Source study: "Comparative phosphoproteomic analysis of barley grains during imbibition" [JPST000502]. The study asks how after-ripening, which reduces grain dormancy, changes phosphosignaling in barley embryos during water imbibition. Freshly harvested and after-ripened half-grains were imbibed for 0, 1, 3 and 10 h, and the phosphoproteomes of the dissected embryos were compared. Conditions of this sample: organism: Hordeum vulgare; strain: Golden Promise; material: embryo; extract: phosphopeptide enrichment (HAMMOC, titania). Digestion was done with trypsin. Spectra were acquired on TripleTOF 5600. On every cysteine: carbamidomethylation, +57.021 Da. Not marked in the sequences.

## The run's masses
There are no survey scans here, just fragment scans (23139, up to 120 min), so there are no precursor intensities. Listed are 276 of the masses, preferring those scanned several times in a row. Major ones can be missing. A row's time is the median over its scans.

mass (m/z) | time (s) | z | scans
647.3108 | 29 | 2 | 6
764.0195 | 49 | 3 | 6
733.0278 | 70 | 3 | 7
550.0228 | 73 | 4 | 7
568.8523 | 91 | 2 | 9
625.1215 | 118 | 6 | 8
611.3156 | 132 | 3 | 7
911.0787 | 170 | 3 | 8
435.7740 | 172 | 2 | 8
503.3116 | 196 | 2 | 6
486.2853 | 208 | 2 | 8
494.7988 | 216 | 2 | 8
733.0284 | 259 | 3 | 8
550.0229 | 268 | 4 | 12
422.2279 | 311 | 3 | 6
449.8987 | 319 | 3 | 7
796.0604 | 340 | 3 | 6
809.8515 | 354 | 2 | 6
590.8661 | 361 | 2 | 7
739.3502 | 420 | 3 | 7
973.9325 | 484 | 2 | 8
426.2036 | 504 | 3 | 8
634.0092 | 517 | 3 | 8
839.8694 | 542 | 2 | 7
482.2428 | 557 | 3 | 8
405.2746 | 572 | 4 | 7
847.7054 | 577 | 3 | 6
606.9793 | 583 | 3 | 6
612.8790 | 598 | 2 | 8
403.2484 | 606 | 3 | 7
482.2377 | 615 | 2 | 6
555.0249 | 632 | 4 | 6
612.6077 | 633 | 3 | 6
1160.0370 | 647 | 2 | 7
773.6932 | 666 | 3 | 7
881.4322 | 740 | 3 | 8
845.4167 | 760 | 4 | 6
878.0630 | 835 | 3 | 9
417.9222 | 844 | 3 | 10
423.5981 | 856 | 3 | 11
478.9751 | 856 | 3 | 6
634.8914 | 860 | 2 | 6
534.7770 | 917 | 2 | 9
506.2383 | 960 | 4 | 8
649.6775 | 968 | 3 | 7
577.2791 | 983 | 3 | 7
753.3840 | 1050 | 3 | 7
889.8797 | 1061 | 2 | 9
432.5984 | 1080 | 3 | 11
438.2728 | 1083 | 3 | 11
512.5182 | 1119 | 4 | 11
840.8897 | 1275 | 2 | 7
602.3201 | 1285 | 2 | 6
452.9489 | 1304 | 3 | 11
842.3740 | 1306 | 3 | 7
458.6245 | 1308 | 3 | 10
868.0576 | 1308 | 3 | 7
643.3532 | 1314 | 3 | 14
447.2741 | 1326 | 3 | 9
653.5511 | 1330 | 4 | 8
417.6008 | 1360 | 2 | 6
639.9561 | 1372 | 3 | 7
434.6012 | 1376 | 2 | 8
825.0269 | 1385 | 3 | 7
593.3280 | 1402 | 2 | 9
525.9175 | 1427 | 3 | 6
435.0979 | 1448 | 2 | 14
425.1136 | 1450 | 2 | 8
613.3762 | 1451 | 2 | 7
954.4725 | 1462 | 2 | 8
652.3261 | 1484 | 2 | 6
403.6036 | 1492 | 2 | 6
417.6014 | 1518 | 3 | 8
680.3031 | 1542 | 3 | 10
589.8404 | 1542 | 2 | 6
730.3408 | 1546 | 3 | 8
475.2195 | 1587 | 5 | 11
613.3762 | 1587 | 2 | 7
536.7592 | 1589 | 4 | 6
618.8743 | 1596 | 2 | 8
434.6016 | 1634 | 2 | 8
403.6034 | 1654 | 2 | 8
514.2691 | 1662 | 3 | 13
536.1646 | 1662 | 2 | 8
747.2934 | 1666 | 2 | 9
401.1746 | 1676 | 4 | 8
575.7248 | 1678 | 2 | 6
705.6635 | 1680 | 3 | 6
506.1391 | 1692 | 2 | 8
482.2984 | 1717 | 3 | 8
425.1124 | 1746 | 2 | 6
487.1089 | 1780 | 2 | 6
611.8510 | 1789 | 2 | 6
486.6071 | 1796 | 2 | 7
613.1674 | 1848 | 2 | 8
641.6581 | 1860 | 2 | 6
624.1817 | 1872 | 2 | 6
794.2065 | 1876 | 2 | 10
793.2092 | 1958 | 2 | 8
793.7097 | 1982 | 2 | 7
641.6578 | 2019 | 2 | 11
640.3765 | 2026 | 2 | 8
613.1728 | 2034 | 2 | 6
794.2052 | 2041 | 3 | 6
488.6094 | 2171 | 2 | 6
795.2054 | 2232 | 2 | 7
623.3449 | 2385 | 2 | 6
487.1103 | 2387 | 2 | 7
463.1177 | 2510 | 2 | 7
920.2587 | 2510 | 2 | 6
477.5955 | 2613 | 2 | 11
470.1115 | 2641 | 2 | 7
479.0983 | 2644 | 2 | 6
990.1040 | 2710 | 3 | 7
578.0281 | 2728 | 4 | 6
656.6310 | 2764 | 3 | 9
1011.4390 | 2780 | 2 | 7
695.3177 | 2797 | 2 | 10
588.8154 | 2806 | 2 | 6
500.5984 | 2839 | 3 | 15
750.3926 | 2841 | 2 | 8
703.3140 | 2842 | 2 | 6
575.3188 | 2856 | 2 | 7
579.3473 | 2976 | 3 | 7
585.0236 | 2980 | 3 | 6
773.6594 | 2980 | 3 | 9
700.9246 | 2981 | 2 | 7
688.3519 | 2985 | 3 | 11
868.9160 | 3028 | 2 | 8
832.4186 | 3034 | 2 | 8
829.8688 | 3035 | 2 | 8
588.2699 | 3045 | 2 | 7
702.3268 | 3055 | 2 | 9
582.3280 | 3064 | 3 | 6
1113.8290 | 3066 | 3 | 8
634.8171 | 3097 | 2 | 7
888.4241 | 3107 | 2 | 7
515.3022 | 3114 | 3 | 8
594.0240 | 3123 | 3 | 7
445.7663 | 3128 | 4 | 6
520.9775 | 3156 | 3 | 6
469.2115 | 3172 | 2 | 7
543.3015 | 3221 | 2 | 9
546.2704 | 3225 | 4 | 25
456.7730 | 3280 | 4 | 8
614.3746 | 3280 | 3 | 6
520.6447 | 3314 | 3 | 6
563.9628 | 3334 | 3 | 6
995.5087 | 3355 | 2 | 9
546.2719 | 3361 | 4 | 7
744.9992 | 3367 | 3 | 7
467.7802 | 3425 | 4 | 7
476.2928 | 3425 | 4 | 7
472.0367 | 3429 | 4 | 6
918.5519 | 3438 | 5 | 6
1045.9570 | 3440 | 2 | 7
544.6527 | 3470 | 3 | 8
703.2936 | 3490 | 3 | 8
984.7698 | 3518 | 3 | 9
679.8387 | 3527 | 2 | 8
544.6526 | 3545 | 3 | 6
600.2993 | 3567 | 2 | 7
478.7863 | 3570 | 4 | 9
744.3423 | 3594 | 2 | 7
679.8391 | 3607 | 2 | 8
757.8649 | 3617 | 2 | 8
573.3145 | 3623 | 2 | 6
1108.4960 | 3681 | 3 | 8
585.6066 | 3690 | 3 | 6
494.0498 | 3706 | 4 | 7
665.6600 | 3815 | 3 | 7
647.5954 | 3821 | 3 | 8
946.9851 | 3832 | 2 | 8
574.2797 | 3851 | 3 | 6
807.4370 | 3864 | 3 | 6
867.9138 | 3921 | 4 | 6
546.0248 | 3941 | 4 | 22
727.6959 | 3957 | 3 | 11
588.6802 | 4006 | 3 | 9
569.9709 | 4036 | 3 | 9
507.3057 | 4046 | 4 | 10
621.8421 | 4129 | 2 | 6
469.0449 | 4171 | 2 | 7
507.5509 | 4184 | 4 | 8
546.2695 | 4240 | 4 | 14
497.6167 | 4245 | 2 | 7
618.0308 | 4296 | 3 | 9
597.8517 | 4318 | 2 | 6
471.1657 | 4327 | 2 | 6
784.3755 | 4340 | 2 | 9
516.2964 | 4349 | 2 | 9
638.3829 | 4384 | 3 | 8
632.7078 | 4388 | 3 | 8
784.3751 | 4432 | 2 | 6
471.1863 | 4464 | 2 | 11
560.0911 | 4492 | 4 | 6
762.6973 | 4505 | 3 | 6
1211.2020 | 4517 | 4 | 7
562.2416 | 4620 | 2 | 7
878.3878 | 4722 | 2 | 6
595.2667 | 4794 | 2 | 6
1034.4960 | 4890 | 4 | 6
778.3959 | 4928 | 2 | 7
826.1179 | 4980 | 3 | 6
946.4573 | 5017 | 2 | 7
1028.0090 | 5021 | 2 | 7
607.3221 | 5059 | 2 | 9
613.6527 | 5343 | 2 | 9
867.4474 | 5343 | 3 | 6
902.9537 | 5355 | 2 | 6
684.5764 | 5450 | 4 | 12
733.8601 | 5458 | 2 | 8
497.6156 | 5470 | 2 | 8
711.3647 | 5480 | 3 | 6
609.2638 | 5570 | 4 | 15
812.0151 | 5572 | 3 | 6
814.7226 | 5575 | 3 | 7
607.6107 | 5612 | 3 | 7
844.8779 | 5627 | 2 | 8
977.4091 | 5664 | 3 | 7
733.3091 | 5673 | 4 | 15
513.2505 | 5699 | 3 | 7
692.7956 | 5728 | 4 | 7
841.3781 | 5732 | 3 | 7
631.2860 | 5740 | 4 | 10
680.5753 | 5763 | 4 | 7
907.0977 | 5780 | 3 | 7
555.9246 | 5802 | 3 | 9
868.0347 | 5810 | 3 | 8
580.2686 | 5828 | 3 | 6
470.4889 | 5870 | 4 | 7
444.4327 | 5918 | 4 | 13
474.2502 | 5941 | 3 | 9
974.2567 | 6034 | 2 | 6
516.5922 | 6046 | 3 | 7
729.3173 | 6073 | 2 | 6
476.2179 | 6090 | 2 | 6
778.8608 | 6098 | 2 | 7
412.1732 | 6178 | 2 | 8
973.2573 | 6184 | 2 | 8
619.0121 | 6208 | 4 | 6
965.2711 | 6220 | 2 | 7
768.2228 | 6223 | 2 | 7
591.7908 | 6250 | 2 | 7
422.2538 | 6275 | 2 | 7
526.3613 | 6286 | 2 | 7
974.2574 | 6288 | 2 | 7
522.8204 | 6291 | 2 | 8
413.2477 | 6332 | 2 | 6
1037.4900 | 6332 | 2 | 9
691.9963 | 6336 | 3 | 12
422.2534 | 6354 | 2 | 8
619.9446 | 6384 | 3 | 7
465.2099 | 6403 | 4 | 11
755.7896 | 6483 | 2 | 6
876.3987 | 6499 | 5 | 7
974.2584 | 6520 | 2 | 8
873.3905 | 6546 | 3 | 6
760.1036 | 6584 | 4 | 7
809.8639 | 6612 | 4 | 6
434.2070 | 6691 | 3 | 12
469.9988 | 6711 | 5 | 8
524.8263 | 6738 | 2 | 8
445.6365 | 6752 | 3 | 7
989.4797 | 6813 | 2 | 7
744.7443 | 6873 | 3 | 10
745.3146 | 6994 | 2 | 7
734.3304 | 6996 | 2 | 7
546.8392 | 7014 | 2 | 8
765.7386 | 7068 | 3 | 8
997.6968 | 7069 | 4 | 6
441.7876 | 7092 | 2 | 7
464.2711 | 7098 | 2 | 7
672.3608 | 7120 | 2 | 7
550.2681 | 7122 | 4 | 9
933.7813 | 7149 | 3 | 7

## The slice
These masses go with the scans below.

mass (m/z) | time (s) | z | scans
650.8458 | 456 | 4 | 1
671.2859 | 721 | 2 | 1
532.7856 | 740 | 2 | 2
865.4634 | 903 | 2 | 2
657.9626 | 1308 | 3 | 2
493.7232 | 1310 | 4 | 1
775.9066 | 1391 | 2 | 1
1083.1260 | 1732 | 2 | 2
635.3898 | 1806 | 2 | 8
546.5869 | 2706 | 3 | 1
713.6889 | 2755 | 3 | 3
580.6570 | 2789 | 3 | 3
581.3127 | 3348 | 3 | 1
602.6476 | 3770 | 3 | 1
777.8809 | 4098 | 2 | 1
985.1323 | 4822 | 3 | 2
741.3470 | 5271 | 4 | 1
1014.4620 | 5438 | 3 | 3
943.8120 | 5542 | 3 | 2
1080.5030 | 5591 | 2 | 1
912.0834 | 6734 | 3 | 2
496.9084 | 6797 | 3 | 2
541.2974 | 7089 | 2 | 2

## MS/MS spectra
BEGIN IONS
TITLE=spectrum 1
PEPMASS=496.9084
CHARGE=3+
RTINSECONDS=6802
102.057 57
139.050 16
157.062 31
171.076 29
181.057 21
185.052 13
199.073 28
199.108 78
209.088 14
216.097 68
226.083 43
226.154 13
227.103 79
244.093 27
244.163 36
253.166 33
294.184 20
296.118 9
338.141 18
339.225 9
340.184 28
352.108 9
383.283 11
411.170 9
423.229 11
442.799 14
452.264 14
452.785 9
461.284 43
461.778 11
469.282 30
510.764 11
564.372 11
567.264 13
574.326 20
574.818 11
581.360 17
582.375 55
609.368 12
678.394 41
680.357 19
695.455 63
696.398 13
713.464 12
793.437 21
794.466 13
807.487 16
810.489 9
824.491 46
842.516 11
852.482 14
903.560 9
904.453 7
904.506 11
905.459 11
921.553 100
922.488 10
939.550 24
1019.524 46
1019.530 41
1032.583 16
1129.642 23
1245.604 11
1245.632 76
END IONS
Peaks accounted for: 244.163 -> y2 +PK, 411.170 -> y3 +S[Phospho], 567.264 -> y4 +R, 680.357 -> y5 +I, 793.437 -> y6 +I, 922.488 -> y7 +E, 1019.530 -> y8 +P, 1245.632 -> y10 +PE, 244.093 -> b2 +NE, 226.154 -> y2-18, 469.282 -> y4-98, 582.375 -> y5-98, 695.455 -> y6-98, 824.491 -> y7-98, 905.459 -> y7-17, 921.553 -> y8-98, 461.284 -> y8-98^2+, 574.326 -> y10-98^2+, 226.083 -> b2-18, 904.453 -> b8-18, 216.097 -> a2, 199.108 -> internal EP-28, 227.103 -> internal EP, 102.057 -> immonium E
Suggested sequence: NEPEPEIIRS[Phospho]PK
Probability: 99%

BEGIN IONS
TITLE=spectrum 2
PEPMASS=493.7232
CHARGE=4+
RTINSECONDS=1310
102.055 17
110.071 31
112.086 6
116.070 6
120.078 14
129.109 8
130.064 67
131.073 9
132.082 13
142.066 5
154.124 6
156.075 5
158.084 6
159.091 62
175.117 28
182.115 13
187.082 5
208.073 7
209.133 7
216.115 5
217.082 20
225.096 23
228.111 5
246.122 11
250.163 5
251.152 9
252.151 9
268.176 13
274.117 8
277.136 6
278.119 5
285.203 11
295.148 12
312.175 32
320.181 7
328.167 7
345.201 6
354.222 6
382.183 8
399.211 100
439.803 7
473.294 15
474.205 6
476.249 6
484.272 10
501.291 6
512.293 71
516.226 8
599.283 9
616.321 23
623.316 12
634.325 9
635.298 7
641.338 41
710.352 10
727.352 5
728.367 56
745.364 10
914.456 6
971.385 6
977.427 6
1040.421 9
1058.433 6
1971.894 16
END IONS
Peaks accounted for: 175.117 -> y1 +R, 312.175 -> y2 +H, 399.211 -> y3 +S, 512.293 -> y4 +L, 641.338 -> y5 +E, 728.367 -> y6 +S, 914.456 -> y7 +W, 285.203 -> b2 +KR, 971.385 -> b7, 1058.433 -> b8 +S, 295.148 -> y2-17, 382.183 -> y3-17, 623.316 -> y5-18, 710.352 -> y6-18, 268.176 -> b2-17, 354.222 -> b3-98, 501.291 -> b4-98, 251.152 -> b4-98^2+, 616.321 -> b5-98, 745.364 -> b6-98, 1040.421 -> b8-18, 217.082 -> internal SE, 225.096 -> internal SH, 246.122 -> internal SW-28, 274.117 -> internal SW, 102.055 -> immonium E, 110.071 -> immonium H, 112.086 -> immonium R-17, 120.078 -> immonium F, 159.091 -> immonium W
Suggested sequence: KRS[Phospho]FDEQSWSELSHR
Probability: 99%

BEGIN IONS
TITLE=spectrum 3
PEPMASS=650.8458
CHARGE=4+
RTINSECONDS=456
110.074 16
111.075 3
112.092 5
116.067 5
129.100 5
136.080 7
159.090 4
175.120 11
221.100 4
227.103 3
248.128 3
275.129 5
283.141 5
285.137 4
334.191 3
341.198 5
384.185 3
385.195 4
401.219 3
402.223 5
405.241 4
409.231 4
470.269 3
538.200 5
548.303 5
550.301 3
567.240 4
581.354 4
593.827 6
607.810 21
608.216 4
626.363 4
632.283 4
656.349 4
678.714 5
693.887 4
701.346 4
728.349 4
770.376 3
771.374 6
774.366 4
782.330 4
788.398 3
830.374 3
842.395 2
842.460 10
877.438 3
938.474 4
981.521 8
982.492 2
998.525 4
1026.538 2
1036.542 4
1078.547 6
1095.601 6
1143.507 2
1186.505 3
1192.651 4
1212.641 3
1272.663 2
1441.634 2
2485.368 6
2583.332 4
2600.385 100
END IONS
Peaks accounted for: 175.120 -> y1 +R, 401.219 -> y3 +PE, 788.398 -> y7, 998.525 -> y9 +PI, 1095.601 -> y10 +P, 548.303 -> y10^2+, 1192.651 -> y11 +P, 693.887 -> y13^2+ +PP, 842.460 -> y16^2+ +PSL, 678.714 -> y19^3+ +PPR, 567.240 -> b4, 607.810 -> b10^2+, 656.349 -> b11^2+ +P, 384.185 -> y3-17, 770.376 -> y7-18, 771.374 -> y7-17, 981.521 -> y9-17, 1078.547 -> y10-17, 1272.663 -> y12-17, 626.363 -> prec-98^4+, 2600.385 -> prec, 341.198 -> internal RPS
Suggested sequence: RSRS[Phospho]PPRPSLPPPPPIGSSRPER
Probability: 60%
Alternatives: RS[Phospho]RSPPRPSLPPPPPIGSSRPER (25%)
Same sequence; the site is what is uncertain.

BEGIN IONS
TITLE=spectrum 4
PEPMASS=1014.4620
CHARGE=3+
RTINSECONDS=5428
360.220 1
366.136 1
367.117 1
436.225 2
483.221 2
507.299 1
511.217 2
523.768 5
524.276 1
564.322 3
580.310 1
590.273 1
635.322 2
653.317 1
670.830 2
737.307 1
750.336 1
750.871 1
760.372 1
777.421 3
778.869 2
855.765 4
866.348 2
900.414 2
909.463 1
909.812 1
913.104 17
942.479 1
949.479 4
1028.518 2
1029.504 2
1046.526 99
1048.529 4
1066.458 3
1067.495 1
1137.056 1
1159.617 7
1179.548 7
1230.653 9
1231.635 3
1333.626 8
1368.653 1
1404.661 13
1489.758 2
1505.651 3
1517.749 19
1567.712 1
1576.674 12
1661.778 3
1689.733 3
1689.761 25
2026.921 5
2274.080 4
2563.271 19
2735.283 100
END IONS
Peaks accounted for: none made
Suggested sequence: unidentified

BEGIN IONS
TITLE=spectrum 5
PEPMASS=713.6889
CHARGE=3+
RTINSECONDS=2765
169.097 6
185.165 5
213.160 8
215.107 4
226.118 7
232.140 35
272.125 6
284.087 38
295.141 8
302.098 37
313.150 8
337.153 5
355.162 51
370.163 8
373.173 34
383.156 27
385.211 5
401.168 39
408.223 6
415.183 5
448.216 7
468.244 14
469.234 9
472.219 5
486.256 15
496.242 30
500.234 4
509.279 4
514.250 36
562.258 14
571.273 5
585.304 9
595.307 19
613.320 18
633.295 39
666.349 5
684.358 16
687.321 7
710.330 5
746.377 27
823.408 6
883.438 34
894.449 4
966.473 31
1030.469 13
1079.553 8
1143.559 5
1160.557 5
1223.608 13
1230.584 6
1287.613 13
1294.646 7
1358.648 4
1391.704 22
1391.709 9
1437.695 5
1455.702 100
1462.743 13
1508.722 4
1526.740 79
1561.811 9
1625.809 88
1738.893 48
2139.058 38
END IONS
Peaks accounted for: 232.140 -> y2 +GR, 448.216 -> y4 +TD, 562.258 -> y5 +N, 633.295 -> y6 +A, 746.377 -> y7 +L, 883.438 -> y8 +H, 1030.469 -> y9 +M[Oxidation], 1143.559 -> y10 +I, 1230.584 -> y11 +S, 1287.613 -> y12 +G, 1358.648 -> y13 +A, 1455.702 -> y14 +P, 1526.740 -> y15 +A, 1625.809 -> y16 +V, 1738.893 -> y17 +I, 302.098 -> b3 +EGD, 401.168 -> b4 +V, 514.250 -> b5 +I, 613.320 -> b6 +V, 684.358 -> b7 +A, 966.473 -> y9-64, 1079.553 -> y10-64, 1223.608 -> y12-64, 1294.646 -> y13-64, 1391.704 -> y14-64, 1437.695 -> y14-18, 1462.743 -> y15-64, 1508.722 -> y15-18, 1561.811 -> y16-64, 284.087 -> b3-18, 383.156 -> b4-18, 496.242 -> b5-18, 595.307 -> b6-18, 666.349 -> b7-18, 373.173 -> a4, 486.256 -> a5, 2139.058 -> prec, 169.097 -> internal AP, 185.165 -> internal VI-28, 213.160 -> internal VI, 226.118 -> internal PAG, 272.125 -> internal GDV, 313.150 -> internal PAGS, 385.211 -> internal GDVI
Suggested sequence: EGDVIVAPAGSIM[Oxidation]HLANTDGR
Probability: 99%

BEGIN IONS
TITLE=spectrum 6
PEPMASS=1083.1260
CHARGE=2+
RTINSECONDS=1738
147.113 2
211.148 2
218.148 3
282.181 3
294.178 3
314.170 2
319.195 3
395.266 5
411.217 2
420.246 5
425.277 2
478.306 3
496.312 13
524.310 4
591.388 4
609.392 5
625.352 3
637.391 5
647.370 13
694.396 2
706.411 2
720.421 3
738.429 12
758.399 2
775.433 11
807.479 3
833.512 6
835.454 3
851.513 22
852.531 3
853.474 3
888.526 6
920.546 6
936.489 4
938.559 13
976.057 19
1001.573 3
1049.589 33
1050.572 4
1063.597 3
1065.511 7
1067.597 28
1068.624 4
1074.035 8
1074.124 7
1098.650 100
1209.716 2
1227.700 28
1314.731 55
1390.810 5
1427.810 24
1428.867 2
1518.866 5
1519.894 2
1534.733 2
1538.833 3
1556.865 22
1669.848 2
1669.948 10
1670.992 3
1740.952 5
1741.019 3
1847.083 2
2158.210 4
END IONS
Peaks accounted for: 147.113 -> y1 +K, 218.148 -> y2 +A, 319.195 -> y3 +T, 420.246 -> y4 +T, 647.370 -> y7 +GGL, 775.433 -> y8 +Q, 888.526 -> y9 +I, 1098.650 -> y11 +PI, 1227.700 -> y12 +E, 1314.731 -> y13 +S, 1427.810 -> y14 +L, 1556.865 -> y15 +E, 1669.948 -> y16 +I, 1740.952 -> y17 +A, 976.057 -> y19^2+ +PL, 425.277 -> b4, 496.312 -> b5 +A, 609.392 -> b6 +I, 738.429 -> b7 +E, 851.513 -> b8 +L, 938.559 -> b9 +S, 1067.597 -> b10 +E, 1390.810 -> b13 +PII, 1518.866 -> b14 +Q, 1847.083 -> b18, 758.399 -> y8-17, 1538.833 -> y15-18, 294.178 -> b3-18, 478.306 -> b5-18, 591.388 -> b6-18, 720.421 -> b7-18, 833.512 -> b8-18, 920.546 -> b9-18, 1049.589 -> b10-18, 1074.124 -> prec-18^2+, 282.181 -> internal PLA, 314.170 -> internal AIE, 395.266 -> internal PLAI, 524.310 -> internal PLAIE, 637.391 -> internal PLAIEL
Suggested sequence: LTPLAIELSEPIIQGGLTTAK
Probability: 99%

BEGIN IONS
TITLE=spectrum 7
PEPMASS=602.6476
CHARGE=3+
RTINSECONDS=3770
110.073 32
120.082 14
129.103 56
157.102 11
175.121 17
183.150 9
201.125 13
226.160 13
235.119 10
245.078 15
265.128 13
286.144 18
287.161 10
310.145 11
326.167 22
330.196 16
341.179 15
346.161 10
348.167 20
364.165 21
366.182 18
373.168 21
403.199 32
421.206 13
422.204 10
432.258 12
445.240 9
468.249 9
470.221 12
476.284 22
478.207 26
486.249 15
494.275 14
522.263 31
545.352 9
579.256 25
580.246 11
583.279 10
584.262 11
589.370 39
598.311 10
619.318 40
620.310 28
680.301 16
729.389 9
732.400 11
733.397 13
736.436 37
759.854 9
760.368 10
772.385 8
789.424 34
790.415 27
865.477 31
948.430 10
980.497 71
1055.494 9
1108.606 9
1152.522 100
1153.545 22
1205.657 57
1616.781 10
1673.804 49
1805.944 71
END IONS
Peaks accounted for: 175.121 -> y1 +R, 476.284 -> y4 +STL, 589.370 -> y5 +L, 736.436 -> y6 +F, 865.477 -> y7 +E, 980.497 -> y8 +D, 1108.606 -> y9 +K, 1205.657 -> y10 +P, 789.424 -> y13^2+ +KED, 486.249 -> b4, 468.249 -> b4-18, 235.119 -> b4-17^2+, 583.279 -> b5-18, 584.262 -> b5-17, 201.125 -> a2, 1805.944 -> prec, 120.082 -> immonium F
Suggested sequence: DLKEDPKDEFLSTLR
Probability: 99%
Apparently also in the isolation window: KYEPTIGVEVHPLDFTTNCGK (4+, m/z 602.05): 364.165 -> y3, 421.206 -> b3, 478.207 -> y4, 579.256 -> y5, 680.301 -> y6, 732.400 -> b6, 1616.781 -> y14, 1673.804 -> y15

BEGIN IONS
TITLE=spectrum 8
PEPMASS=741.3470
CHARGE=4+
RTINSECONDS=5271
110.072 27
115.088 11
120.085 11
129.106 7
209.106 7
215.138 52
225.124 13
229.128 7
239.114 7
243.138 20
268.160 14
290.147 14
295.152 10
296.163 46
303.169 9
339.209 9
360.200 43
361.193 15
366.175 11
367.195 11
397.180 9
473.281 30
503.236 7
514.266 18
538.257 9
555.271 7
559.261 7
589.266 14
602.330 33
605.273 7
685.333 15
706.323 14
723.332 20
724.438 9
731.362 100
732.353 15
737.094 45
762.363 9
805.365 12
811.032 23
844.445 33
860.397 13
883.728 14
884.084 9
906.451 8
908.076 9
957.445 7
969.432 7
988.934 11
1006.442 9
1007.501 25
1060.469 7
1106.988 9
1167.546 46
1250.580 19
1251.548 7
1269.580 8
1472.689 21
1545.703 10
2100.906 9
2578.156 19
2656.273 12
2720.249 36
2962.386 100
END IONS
Peaks accounted for: 360.200 -> y4, 473.281 -> y5 +I, 602.330 -> y6 +E, 731.362 -> y7 +E, 844.445 -> y8 +I, 1007.501 -> y9 +Y, 1167.546 -> y10 +C, 805.365 -> y14^2+, 988.934 -> y17^2+ +THE, 1106.988 -> y19^2+ +HV, 811.032 -> y21^3+ +FA, 2578.156 -> y22 +F, 883.728 -> y23^3+ +A, 2720.249 -> y24 +A, 243.138 -> b2 +EI, 229.128 -> y2-17, 1250.580 -> y11-64, 1545.703 -> y14-64, 225.124 -> b2-18, 296.163 -> b3-18, 367.195 -> b4-18, 514.266 -> b5-18, 969.432 -> b17-18^2+, 2100.906 -> b18-18, 215.138 -> a2, 737.094 -> prec-17^4+, 239.114 -> internal TH, 503.236 -> internal FFAH, 110.072 -> immonium H
Suggested sequence: EIAAFFAHVTHETGHM[Oxidation]CYIEEIGGAR
Probability: 99%

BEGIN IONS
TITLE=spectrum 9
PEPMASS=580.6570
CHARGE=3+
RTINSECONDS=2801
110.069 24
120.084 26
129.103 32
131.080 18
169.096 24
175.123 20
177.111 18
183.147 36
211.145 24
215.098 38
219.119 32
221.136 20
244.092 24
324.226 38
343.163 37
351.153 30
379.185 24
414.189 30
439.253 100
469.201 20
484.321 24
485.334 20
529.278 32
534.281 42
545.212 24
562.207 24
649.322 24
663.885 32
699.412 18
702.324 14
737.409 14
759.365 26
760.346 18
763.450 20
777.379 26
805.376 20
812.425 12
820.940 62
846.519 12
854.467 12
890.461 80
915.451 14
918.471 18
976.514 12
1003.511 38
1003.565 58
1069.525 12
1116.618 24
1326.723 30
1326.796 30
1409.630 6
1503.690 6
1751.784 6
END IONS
Peaks accounted for: 534.281 -> y5, 649.322 -> y6 +D, 777.379 -> y7 +Q, 890.461 -> y8 +I, 1116.618 -> y10 +IL, 663.885 -> y12^2+ +PL, 699.412 -> y13^2+ +A, 820.940 -> y15^2+ +DQ, 343.163 -> b3 +VDQ, 737.409 -> b7, 129.103 -> y1-18, 759.365 -> y7-18, 760.346 -> y7-17, 812.425 -> y15-17^2+
Suggested sequence: VDQAPLILIQDGDSKK
Probability: 99%

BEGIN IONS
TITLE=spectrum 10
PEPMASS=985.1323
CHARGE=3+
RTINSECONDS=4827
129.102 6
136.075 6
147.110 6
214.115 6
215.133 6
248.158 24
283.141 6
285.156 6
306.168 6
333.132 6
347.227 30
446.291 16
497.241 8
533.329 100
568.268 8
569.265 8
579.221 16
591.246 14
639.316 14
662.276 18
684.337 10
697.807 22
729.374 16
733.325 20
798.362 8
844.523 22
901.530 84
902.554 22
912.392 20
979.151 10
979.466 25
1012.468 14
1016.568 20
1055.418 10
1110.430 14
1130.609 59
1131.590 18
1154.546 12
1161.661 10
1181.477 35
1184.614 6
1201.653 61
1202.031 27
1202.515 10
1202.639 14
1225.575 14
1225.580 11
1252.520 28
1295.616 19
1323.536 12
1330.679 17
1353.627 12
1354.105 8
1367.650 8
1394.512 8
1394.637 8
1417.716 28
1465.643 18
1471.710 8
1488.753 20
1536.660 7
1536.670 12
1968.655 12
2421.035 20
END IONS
Peaks accounted for: 248.158 -> y2 +TK, 347.227 -> y3 +V, 446.291 -> y4 +V, 533.329 -> y5 +S, 844.523 -> y8 +PTL, 901.530 -> y9 +G, 1016.568 -> y10 +D, 1130.609 -> y11 +N, 1201.653 -> y12 +A, 1330.679 -> y13 +E, 1417.716 -> y14 +S, 1488.753 -> y15 +A, 579.221 -> b6, 1110.430 -> b13, 1181.477 -> b14 +A, 1252.520 -> b15 +A, 1323.536 -> b16 +A, 1465.643 -> b18 +AA, 1536.670 -> b19 +A, 2421.035 -> b28, 129.102 -> y1-18, 1184.614 -> y12-17, 1471.710 -> y15-17, 568.268 -> b7-98, 639.316 -> b8-98, 1012.468 -> b13-98, 1154.546 -> b15-98, 1225.580 -> b16-98, 1367.650 -> b18-98, 979.466 -> prec-17^3+, 285.156 -> internal AAAA
Suggested sequence: AAS[Phospho]PTASASGSAAAAAAAASEANDGPTLSVVTK
Probability: 65%
Alternatives: AASPT[Phospho]ASASGSAAAAAAAASEANDGPTLSVVTK (10%); AASPTAS[Phospho]ASGSAAAAAAAASEANDGPTLSVVTK (10%); AASPTASASGS[Phospho]AAAAAAAASEANDGPTLSVVTK (5%)
Same sequence; the site is what is uncertain.

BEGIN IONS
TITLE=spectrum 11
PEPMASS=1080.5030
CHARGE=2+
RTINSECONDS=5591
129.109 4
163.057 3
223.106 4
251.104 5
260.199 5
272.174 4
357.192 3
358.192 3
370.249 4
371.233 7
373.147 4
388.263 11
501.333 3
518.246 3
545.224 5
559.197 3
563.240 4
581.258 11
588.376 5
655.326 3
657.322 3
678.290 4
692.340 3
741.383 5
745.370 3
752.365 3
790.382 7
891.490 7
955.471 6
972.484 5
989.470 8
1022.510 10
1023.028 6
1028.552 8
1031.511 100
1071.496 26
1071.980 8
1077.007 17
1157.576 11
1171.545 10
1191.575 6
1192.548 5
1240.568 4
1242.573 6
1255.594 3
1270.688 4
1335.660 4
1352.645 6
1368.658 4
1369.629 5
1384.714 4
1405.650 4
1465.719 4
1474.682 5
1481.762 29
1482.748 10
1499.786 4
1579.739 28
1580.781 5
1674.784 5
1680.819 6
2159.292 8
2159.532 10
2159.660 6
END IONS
Peaks accounted for: 260.199 -> y2 +LK, 388.263 -> y3 +Q, 501.333 -> y4 +I, 588.376 -> y5 +S, 989.470 -> y8 +SFS[Phospho], 1255.594 -> y10 +EH, 1368.658 -> y11 +L, 1579.739 -> y13 +PN, 790.382 -> y13^2+, 1680.819 -> y14 +T, 955.471 -> y17^2+ +ASA, 251.104 -> b2 +SY, 581.258 -> b6, 1171.545 -> b11, 1405.650 -> b13 +SF, 370.249 -> y3-18, 371.233 -> y3-17, 891.490 -> y8-98, 1028.552 -> y9-98, 1157.576 -> y10-98, 1270.688 -> y11-98, 1384.714 -> y12-98, 1481.762 -> y13-98, 741.383 -> y13-98^2+, 563.240 -> b6-18, 1240.568 -> b12-18, 1474.682 -> b14-98, 1674.784 -> b16-98, 223.106 -> a2, 1031.511 -> prec-98^2+, 1071.496 -> prec-18^2+, 1071.980 -> prec-17^2+
Suggested sequence: SYASATPNLEHSFS[Phospho]SIQLK
Probability: 90%
Alternatives: SYASATPNLEHS[Phospho]FSSIQLK (5%)
Same sequence; the site is what is uncertain.

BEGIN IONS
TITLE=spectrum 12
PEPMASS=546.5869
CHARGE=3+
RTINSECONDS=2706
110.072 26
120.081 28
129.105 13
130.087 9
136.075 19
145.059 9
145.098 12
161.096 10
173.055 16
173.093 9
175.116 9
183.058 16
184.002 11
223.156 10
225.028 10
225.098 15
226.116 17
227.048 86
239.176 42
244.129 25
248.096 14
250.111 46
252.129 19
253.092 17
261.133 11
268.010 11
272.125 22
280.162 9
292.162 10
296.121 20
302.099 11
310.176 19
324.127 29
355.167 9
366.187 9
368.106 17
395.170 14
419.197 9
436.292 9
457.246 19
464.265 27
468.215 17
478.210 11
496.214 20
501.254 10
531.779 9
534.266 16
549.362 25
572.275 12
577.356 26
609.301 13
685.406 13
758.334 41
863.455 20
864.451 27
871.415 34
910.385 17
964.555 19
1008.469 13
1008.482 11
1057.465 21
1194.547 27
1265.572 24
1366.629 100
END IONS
Peaks accounted for: 310.176 -> y2 +YK, 457.246 -> y3 +F, 572.275 -> y4 +D, 758.334 -> y6 +GE, 871.415 -> y7 +L, 1008.482 -> y8 +H, 1194.547 -> y10 +AD, 1265.572 -> y11 +A, 1366.629 -> y12 +T, 173.055 -> b2 +DG, 272.125 -> b3 +V, 130.087 -> y1-17, 355.167 -> b4-18, 145.059 -> a2, 244.129 -> a3, 302.099 -> internal GED, 395.170 -> internal AADH, 110.072 -> immonium H, 120.081 -> immonium F, 136.075 -> immonium Y
Suggested sequence: DGVTAADHLGEDFYK
Probability: 99%

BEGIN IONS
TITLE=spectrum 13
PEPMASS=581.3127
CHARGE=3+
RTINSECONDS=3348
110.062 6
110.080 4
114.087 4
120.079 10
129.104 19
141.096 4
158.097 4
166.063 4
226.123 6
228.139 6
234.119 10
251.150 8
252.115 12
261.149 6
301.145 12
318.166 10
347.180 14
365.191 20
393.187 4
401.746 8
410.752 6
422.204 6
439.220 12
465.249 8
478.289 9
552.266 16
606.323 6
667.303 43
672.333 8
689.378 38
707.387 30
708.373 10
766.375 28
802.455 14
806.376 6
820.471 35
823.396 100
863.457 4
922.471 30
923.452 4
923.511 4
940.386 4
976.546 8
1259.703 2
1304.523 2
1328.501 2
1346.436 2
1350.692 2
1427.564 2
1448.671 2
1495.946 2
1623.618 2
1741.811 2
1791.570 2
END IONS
Peaks accounted for: 465.249 -> y4, 667.303 -> y6 +DS, 766.375 -> y7 +V, 823.396 -> y8 +G, 922.471 -> y9 +V, 689.378 -> y14^2+, 251.150 -> b2 +IH, 365.191 -> b3 +N, 707.387 -> b7, 820.471 -> b8 +L, 976.546 -> b10 +VG, 129.104 -> y1-18, 301.145 -> y3-17, 806.376 -> y8-17, 347.180 -> b3-18, 802.455 -> b8-18, 120.079 -> immonium F
Suggested sequence: IHNIGATLVGVDSFGNK
Probability: 99%

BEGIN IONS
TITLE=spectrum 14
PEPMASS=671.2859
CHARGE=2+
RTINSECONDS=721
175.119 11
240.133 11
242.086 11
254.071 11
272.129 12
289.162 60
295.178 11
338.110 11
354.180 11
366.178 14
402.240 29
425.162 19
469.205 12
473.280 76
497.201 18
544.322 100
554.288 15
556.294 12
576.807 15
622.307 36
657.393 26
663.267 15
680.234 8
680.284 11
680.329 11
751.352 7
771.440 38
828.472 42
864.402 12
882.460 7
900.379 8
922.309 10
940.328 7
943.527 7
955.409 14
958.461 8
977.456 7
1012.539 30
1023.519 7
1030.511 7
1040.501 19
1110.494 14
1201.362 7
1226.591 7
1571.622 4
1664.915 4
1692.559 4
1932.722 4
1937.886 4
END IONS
Peaks accounted for: 175.119 -> y1 +R, 289.162 -> y3 +GG, 402.240 -> y4 +L, 473.280 -> y5 +A, 544.322 -> y6 +A, 657.393 -> y7 +L, 771.440 -> y8 +N, 828.472 -> y9 +G, 1110.494 -> y11 +S[Phospho]D, 940.328 -> b9, 922.309 -> b9-18, 622.307 -> prec-98^2+
Suggested sequence: ACS[Phospho]DGNLAALGGR
Probability: 99%

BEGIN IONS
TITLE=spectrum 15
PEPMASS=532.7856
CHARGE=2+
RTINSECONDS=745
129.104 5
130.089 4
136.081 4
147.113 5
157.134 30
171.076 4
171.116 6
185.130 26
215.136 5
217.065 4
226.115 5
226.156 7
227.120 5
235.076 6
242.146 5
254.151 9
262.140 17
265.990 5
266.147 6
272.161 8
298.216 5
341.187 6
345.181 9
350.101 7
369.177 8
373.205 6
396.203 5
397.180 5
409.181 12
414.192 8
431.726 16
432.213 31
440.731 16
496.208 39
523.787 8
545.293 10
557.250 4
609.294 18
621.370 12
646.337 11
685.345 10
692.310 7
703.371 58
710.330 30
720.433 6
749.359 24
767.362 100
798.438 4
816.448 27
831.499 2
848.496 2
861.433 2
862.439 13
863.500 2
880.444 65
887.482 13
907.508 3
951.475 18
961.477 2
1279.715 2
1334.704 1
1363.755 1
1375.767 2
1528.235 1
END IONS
Peaks accounted for: 147.113 -> y1 +K, 262.140 -> y2 +D, 409.181 -> y3 +M[Oxidation], 496.208 -> y4 +S, 609.294 -> y5 +L, 710.330 -> y6 +T, 767.362 -> y7 +G, 880.444 -> y8 +I, 440.731 -> y8^2+, 951.475 -> y9 +A, 185.130 -> b2 +LA, 298.216 -> b3 +I, 129.104 -> y1-18, 130.089 -> y1-17, 545.293 -> y5-64, 646.337 -> y6-64, 749.359 -> y7-18, 816.448 -> y8-64, 862.439 -> y8-18, 431.726 -> y8-18^2+, 432.213 -> y8-17^2+, 887.482 -> y9-64, 157.134 -> a2, 523.787 -> prec-18^2+, 217.065 -> internal SM[Oxidation]-18, 235.076 -> internal SM[Oxidation], 254.151 -> internal IGT-18, 272.161 -> internal IGT, 350.101 -> internal SM[Oxidation]D
Suggested sequence: LAIGTLSM[Oxidation]DK
Probability: 99%

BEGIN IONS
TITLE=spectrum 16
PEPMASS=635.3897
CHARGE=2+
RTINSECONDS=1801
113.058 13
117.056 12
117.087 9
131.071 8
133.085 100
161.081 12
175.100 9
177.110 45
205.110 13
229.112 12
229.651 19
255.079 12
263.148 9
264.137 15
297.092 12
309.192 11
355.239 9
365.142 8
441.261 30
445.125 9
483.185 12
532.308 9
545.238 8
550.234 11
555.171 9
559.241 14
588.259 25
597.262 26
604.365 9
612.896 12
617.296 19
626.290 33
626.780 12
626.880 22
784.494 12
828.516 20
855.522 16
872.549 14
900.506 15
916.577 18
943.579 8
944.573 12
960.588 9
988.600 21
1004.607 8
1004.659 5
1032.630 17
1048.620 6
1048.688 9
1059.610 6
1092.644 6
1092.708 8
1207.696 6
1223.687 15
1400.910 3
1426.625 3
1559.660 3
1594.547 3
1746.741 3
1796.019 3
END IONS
Peaks accounted for: none made
Suggested sequence: not identified

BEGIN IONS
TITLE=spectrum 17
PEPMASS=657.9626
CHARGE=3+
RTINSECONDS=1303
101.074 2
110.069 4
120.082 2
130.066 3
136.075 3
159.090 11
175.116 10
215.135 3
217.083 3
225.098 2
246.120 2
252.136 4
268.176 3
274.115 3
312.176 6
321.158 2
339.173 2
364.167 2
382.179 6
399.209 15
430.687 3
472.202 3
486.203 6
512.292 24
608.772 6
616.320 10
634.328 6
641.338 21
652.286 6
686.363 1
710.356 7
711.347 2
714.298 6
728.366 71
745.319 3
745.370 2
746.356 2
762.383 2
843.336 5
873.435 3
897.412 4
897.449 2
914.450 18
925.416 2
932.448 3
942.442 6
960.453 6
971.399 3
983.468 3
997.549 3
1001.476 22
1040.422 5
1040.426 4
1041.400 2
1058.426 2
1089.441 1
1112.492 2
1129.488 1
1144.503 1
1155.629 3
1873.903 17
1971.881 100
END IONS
Same neutral mass as scan 2, in a different charge state and at about the same time. Recurring here: that scan's b8, y1, y2, y3, y4, y5, y6 and y7.
Peaks accounted for: 175.116 -> y1 +R, 312.176 -> y2 +H, 399.209 -> y3 +S, 512.292 -> y4 +L, 641.338 -> y5 +E, 728.366 -> y6 +S, 914.450 -> y7 +W, 1001.476 -> y8 +S, 714.298 -> b5, 843.336 -> b6 +E, 971.399 -> b7 +Q, 486.203 -> b7^2+, 1058.426 -> b8 +S, 382.179 -> y3-17, 710.356 -> y6-18, 711.347 -> y6-17, 897.412 -> y7-17, 983.468 -> y8-18, 1112.492 -> y9-17, 268.176 -> b2-17, 616.320 -> b5-98, 745.370 -> b6-98, 873.435 -> b7-98, 960.453 -> b8-98, 1040.422 -> b8-18, 1041.400 -> b8-17, 652.286 -> prec-17^3+, 217.083 -> internal SE, 225.098 -> internal SH, 110.069 -> immonium H, 120.082 -> immonium F, 159.090 -> immonium W
Suggested sequence: KRS[Phospho]FDEQSWSELSHR
Probability: 99%

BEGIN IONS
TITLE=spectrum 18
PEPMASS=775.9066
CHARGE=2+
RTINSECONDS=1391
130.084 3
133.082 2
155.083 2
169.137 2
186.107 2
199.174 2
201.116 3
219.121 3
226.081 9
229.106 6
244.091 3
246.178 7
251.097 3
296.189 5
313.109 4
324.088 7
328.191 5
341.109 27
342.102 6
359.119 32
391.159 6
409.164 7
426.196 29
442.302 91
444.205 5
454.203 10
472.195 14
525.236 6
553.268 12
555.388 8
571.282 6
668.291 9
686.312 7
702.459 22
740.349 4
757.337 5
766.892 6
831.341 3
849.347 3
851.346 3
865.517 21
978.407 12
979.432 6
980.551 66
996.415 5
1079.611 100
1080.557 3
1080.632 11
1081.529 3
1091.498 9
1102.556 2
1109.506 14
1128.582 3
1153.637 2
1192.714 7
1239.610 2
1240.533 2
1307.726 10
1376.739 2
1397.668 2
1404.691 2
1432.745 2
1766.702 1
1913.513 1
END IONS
Peaks accounted for: 246.178 -> y2 +VK, 442.302 -> y4 +PV, 555.388 -> y5 +I, 702.459 -> y6 +F, 865.517 -> y7 +Y, 980.551 -> y8 +D, 1079.611 -> y9 +V, 1192.714 -> y10 +I, 1307.726 -> y11 +D, 244.091 -> b2 +EN, 359.119 -> b3 +D, 472.195 -> b4 +I, 571.282 -> b5 +V, 686.312 -> b6 +D, 849.347 -> b7 +Y, 996.415 -> b8 +F, 1109.506 -> b9 +I, 1404.691 -> b12 +PVV, 130.084 -> y1-17, 226.081 -> b2-18, 341.109 -> b3-18, 553.268 -> b5-18, 668.291 -> b6-18, 831.341 -> b7-18, 978.407 -> b8-18, 1091.498 -> b9-18, 444.205 -> a4, 766.892 -> prec-18^2+, 525.236 -> internal VDYF
Suggested sequence: ENDIVDYFIPVVK
Probability: 99%

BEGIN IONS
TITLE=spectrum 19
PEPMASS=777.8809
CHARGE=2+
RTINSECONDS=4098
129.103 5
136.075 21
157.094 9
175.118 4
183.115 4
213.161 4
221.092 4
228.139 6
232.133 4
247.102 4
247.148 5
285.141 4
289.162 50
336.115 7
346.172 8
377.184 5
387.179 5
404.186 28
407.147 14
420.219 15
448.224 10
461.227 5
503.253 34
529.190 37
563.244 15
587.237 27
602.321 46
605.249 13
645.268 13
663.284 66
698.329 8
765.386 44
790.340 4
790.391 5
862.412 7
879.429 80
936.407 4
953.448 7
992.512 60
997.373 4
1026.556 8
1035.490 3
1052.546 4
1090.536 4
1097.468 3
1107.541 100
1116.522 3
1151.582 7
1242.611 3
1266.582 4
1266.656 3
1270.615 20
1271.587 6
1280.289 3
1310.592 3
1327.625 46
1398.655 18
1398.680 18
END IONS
Peaks accounted for: 175.118 -> y1 +R, 289.162 -> y3 +GG, 404.186 -> y4 +D, 503.253 -> y5 +V, 602.321 -> y6 +V, 765.386 -> y7 +Y, 879.429 -> y8 +N, 992.512 -> y9 +I, 1107.541 -> y10 +D, 1270.615 -> y11 +Y, 1327.625 -> y12 +G, 1398.655 -> y13 +A, 157.094 -> b2 +GV, 228.139 -> b3 +A, 448.224 -> b5 +GY, 563.244 -> b6 +D, 953.448 -> b9 +INY, 1151.582 -> b11 +VV, 1266.582 -> b12 +D, 862.412 -> y8-17, 1090.536 -> y10-17, 1310.592 -> y12-17, 936.407 -> b9-17, 1035.490 -> b10-17, 129.103 -> a2, 221.092 -> internal GY, 377.184 -> internal NYV, 136.075 -> immonium Y
Suggested sequence: GVAGYDINYVVDGGR
Probability: 99%

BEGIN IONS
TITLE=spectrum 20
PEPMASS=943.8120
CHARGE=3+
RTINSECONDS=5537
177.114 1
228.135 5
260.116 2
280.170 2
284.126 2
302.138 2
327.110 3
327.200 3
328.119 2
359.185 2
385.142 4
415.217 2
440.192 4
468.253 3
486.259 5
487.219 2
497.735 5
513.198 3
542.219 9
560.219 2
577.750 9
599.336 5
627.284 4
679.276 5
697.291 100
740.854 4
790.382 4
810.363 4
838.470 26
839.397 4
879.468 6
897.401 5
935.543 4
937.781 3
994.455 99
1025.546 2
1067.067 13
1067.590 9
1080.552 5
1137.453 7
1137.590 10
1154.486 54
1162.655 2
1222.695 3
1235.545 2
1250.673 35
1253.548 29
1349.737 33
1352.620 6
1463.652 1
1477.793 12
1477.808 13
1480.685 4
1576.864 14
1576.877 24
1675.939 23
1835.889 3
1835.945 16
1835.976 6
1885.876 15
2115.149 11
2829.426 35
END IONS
Peaks accounted for: 385.142 -> y4, 513.198 -> y6 +GA, 697.291 -> y8 +PS, 810.363 -> y9 +I, 897.401 -> y10 +S, 994.455 -> y11 +P, 497.735 -> y11^2+, 1154.486 -> y12 +C, 577.750 -> y12^2+, 1253.548 -> y13 +V, 627.284 -> y13^2+, 1352.620 -> y14 +V, 1480.685 -> y15 +Q, 740.854 -> y15^2+, 790.382 -> y16^2+ +V, 302.138 -> b3 +ATE, 415.217 -> b4 +I, 486.259 -> b5 +A, 599.336 -> b6 +I, 1080.552 -> b11, 1137.590 -> b12 +G, 1250.673 -> b13 +I, 1349.737 -> b14 +V, 1477.808 -> b15 +Q, 1576.864 -> b16 +V, 1675.939 -> b17 +V, 838.470 -> b17^2+, 1835.976 -> b18 +C, 1067.067 -> b21^2+ +PSI, 679.276 -> y8-18, 1235.545 -> y13-18, 1463.652 -> y15-17, 284.126 -> b3-18, 468.253 -> b5-18, 2115.149 -> b21-18, 2829.426 -> prec, 228.135 -> internal VQ, 327.200 -> internal VQV
Suggested sequence: ATEIAIVTHGSGIVQVVCPSIPSGAGGDH
Probability: 99%

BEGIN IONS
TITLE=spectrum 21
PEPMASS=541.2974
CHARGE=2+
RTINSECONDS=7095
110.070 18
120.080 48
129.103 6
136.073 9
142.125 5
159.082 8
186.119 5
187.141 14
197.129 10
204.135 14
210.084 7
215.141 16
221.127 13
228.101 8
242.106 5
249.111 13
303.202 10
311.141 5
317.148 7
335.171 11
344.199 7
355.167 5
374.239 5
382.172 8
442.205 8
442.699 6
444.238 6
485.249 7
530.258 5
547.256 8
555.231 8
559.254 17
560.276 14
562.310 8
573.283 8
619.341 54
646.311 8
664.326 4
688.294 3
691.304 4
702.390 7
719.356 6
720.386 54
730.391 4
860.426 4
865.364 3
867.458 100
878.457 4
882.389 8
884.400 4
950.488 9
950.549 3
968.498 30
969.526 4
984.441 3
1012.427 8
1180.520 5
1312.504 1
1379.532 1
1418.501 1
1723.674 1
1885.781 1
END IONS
Peaks accounted for: 204.135 -> y2 +GK, 303.202 -> y3 +V, 374.239 -> y4 +A, 562.310 -> y6 +ST, 619.341 -> y7 +G, 720.386 -> y8 +T, 867.458 -> y9 +F, 968.498 -> y10 +T, 215.141 -> b2 +IT, 878.457 -> b9, 129.103 -> y1-18, 702.390 -> y8-18, 950.488 -> y10-18, 197.129 -> b2-18, 344.199 -> b3-18, 187.141 -> a2, 120.080 -> immonium F
Suggested sequence: ITFTGSTAVGK
Probability: 99%

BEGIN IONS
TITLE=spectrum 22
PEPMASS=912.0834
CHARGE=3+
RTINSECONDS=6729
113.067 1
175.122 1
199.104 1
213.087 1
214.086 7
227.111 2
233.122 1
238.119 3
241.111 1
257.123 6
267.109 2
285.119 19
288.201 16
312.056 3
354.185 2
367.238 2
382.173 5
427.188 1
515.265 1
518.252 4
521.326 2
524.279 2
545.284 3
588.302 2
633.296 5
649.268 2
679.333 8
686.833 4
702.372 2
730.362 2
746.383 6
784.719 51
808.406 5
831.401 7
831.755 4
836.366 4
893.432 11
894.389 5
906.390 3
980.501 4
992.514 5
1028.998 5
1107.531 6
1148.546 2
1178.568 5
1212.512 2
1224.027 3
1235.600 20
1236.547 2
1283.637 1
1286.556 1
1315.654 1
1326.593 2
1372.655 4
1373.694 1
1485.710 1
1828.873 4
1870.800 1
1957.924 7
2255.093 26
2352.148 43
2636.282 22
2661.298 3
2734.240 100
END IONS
Peaks accounted for: 175.122 -> y1 +R, 288.201 -> y2 +L, 518.252 -> y4 +DD, 633.296 -> y5 +D, 746.383 -> y6 +L, 893.432 -> y7 +F, 992.514 -> y8 +V, 1107.531 -> y9 +D, 1178.568 -> y10 +A, 1235.600 -> y11 +G, 1372.655 -> y12 +H, 686.833 -> y12^2+, 1485.710 -> y13 +L, 1828.873 -> y18, 1957.924 -> y19 +E, 1028.998 -> y20^2+ +V, 2255.093 -> y22 +PT, 2352.148 -> y23 +P, 312.056 -> b3 +S[Phospho]GS, 1224.027 -> b25^2+, 214.086 -> b3-98, 285.119 -> b4-98, 382.173 -> b5-98, 679.333 -> b8-98, 906.390 -> prec-17^3+, 2734.240 -> prec
Suggested sequence: S[Phospho]GSAPPTVEGSAGALHGADVFLDDDLR
Probability: 65%
Alternatives: SGS[Phospho]APPTVEGSAGALHGADVFLDDDLR (30%)
Same sequence; the site is what is uncertain.

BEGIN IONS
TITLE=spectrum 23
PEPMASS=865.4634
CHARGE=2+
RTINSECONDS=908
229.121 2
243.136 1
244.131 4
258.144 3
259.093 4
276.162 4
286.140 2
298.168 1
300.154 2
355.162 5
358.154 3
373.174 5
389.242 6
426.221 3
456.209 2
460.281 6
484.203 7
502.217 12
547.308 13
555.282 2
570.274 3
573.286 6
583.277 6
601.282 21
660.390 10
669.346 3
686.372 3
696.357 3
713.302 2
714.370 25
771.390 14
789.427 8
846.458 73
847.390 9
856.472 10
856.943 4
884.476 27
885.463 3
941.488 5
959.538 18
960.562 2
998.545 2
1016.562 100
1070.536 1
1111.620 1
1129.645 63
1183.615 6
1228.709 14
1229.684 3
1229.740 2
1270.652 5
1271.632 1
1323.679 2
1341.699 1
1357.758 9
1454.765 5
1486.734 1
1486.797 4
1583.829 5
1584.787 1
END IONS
Peaks accounted for: 389.242 -> y3 +LEK, 460.281 -> y4 +A, 547.308 -> y5 +S, 660.390 -> y6 +L, 789.427 -> y7 +E, 846.458 -> y8 +G, 959.538 -> y9 +L, 1016.562 -> y10 +G, 1129.645 -> y11 +L, 1228.709 -> y12 +V, 1357.758 -> y13 +E, 1486.797 -> y14 +E, 244.131 -> b3 +SGV, 373.174 -> b4 +E, 502.217 -> b5 +E, 601.282 -> b6 +V, 714.370 -> b7 +L, 771.390 -> b8 +G, 884.476 -> b9 +L, 941.488 -> b10 +G, 1070.536 -> b11 +E, 1183.615 -> b12 +L, 1270.652 -> b13 +S, 1341.699 -> b14 +A, 1454.765 -> b15 +L, 1583.829 -> b16 +E, 258.144 -> y2-18, 998.545 -> y10-18, 1111.620 -> y11-18, 355.162 -> b4-18, 484.203 -> b5-18, 583.277 -> b6-18, 696.357 -> b7-18, 1323.679 -> b14-18, 573.286 -> a6, 686.372 -> a7, 856.472 -> prec-18^2+, 856.943 -> prec-17^2+, 243.136 -> internal EL, 259.093 -> internal EE, 286.140 -> internal GVE, 300.154 -> internal LGE
Suggested sequence: SGVEEVLGLGELSALEK
Probability: 99%

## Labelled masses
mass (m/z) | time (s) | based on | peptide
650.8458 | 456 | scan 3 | RSRS[Phospho]PPRPSLPPPPPIGSSRPER (site uncertain)
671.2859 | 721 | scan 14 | ACS[Phospho]DGNLAALGGR
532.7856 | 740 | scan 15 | LAIGTLSM[Oxidation]DK
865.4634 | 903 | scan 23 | SGVEEVLGLGELSALEK
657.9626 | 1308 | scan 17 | KRS[Phospho]FDEQSWSELSHR
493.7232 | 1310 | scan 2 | KRS[Phospho]FDEQSWSELSHR
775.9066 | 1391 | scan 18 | ENDIVDYFIPVVK
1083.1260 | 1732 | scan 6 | LTPLAIELSEPIIQGGLTTAK
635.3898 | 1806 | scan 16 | not assigned
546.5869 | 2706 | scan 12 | DGVTAADHLGEDFYK
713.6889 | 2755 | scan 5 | EGDVIVAPAGSIM[Oxidation]HLANTDGR
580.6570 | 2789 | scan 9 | VDQAPLILIQDGDSKK
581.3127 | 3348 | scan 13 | IHNIGATLVGVDSFGNK
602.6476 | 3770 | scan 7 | DLKEDPKDEFLSTLR
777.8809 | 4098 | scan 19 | GVAGYDINYVVDGGR
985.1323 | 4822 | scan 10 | AAS[Phospho]PTASASGSAAAAAAAASEANDGPTLSVVTK (site uncertain)
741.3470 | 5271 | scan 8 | EIAAFFAHVTHETGHM[Oxidation]CYIEEIGGAR
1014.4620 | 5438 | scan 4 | not assigned
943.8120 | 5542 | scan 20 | ATEIAIVTHGSGIVQVVCPSIPSGAGGDH
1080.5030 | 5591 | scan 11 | SYASATPNLEHSFS[Phospho]SIQLK (site uncertain)
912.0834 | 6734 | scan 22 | S[Phospho]GSAPPTVEGSAGALHGADVFLDDDLR (site uncertain)
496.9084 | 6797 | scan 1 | NEPEPEIIRS[Phospho]PK
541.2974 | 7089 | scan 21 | ITFTGSTAVGK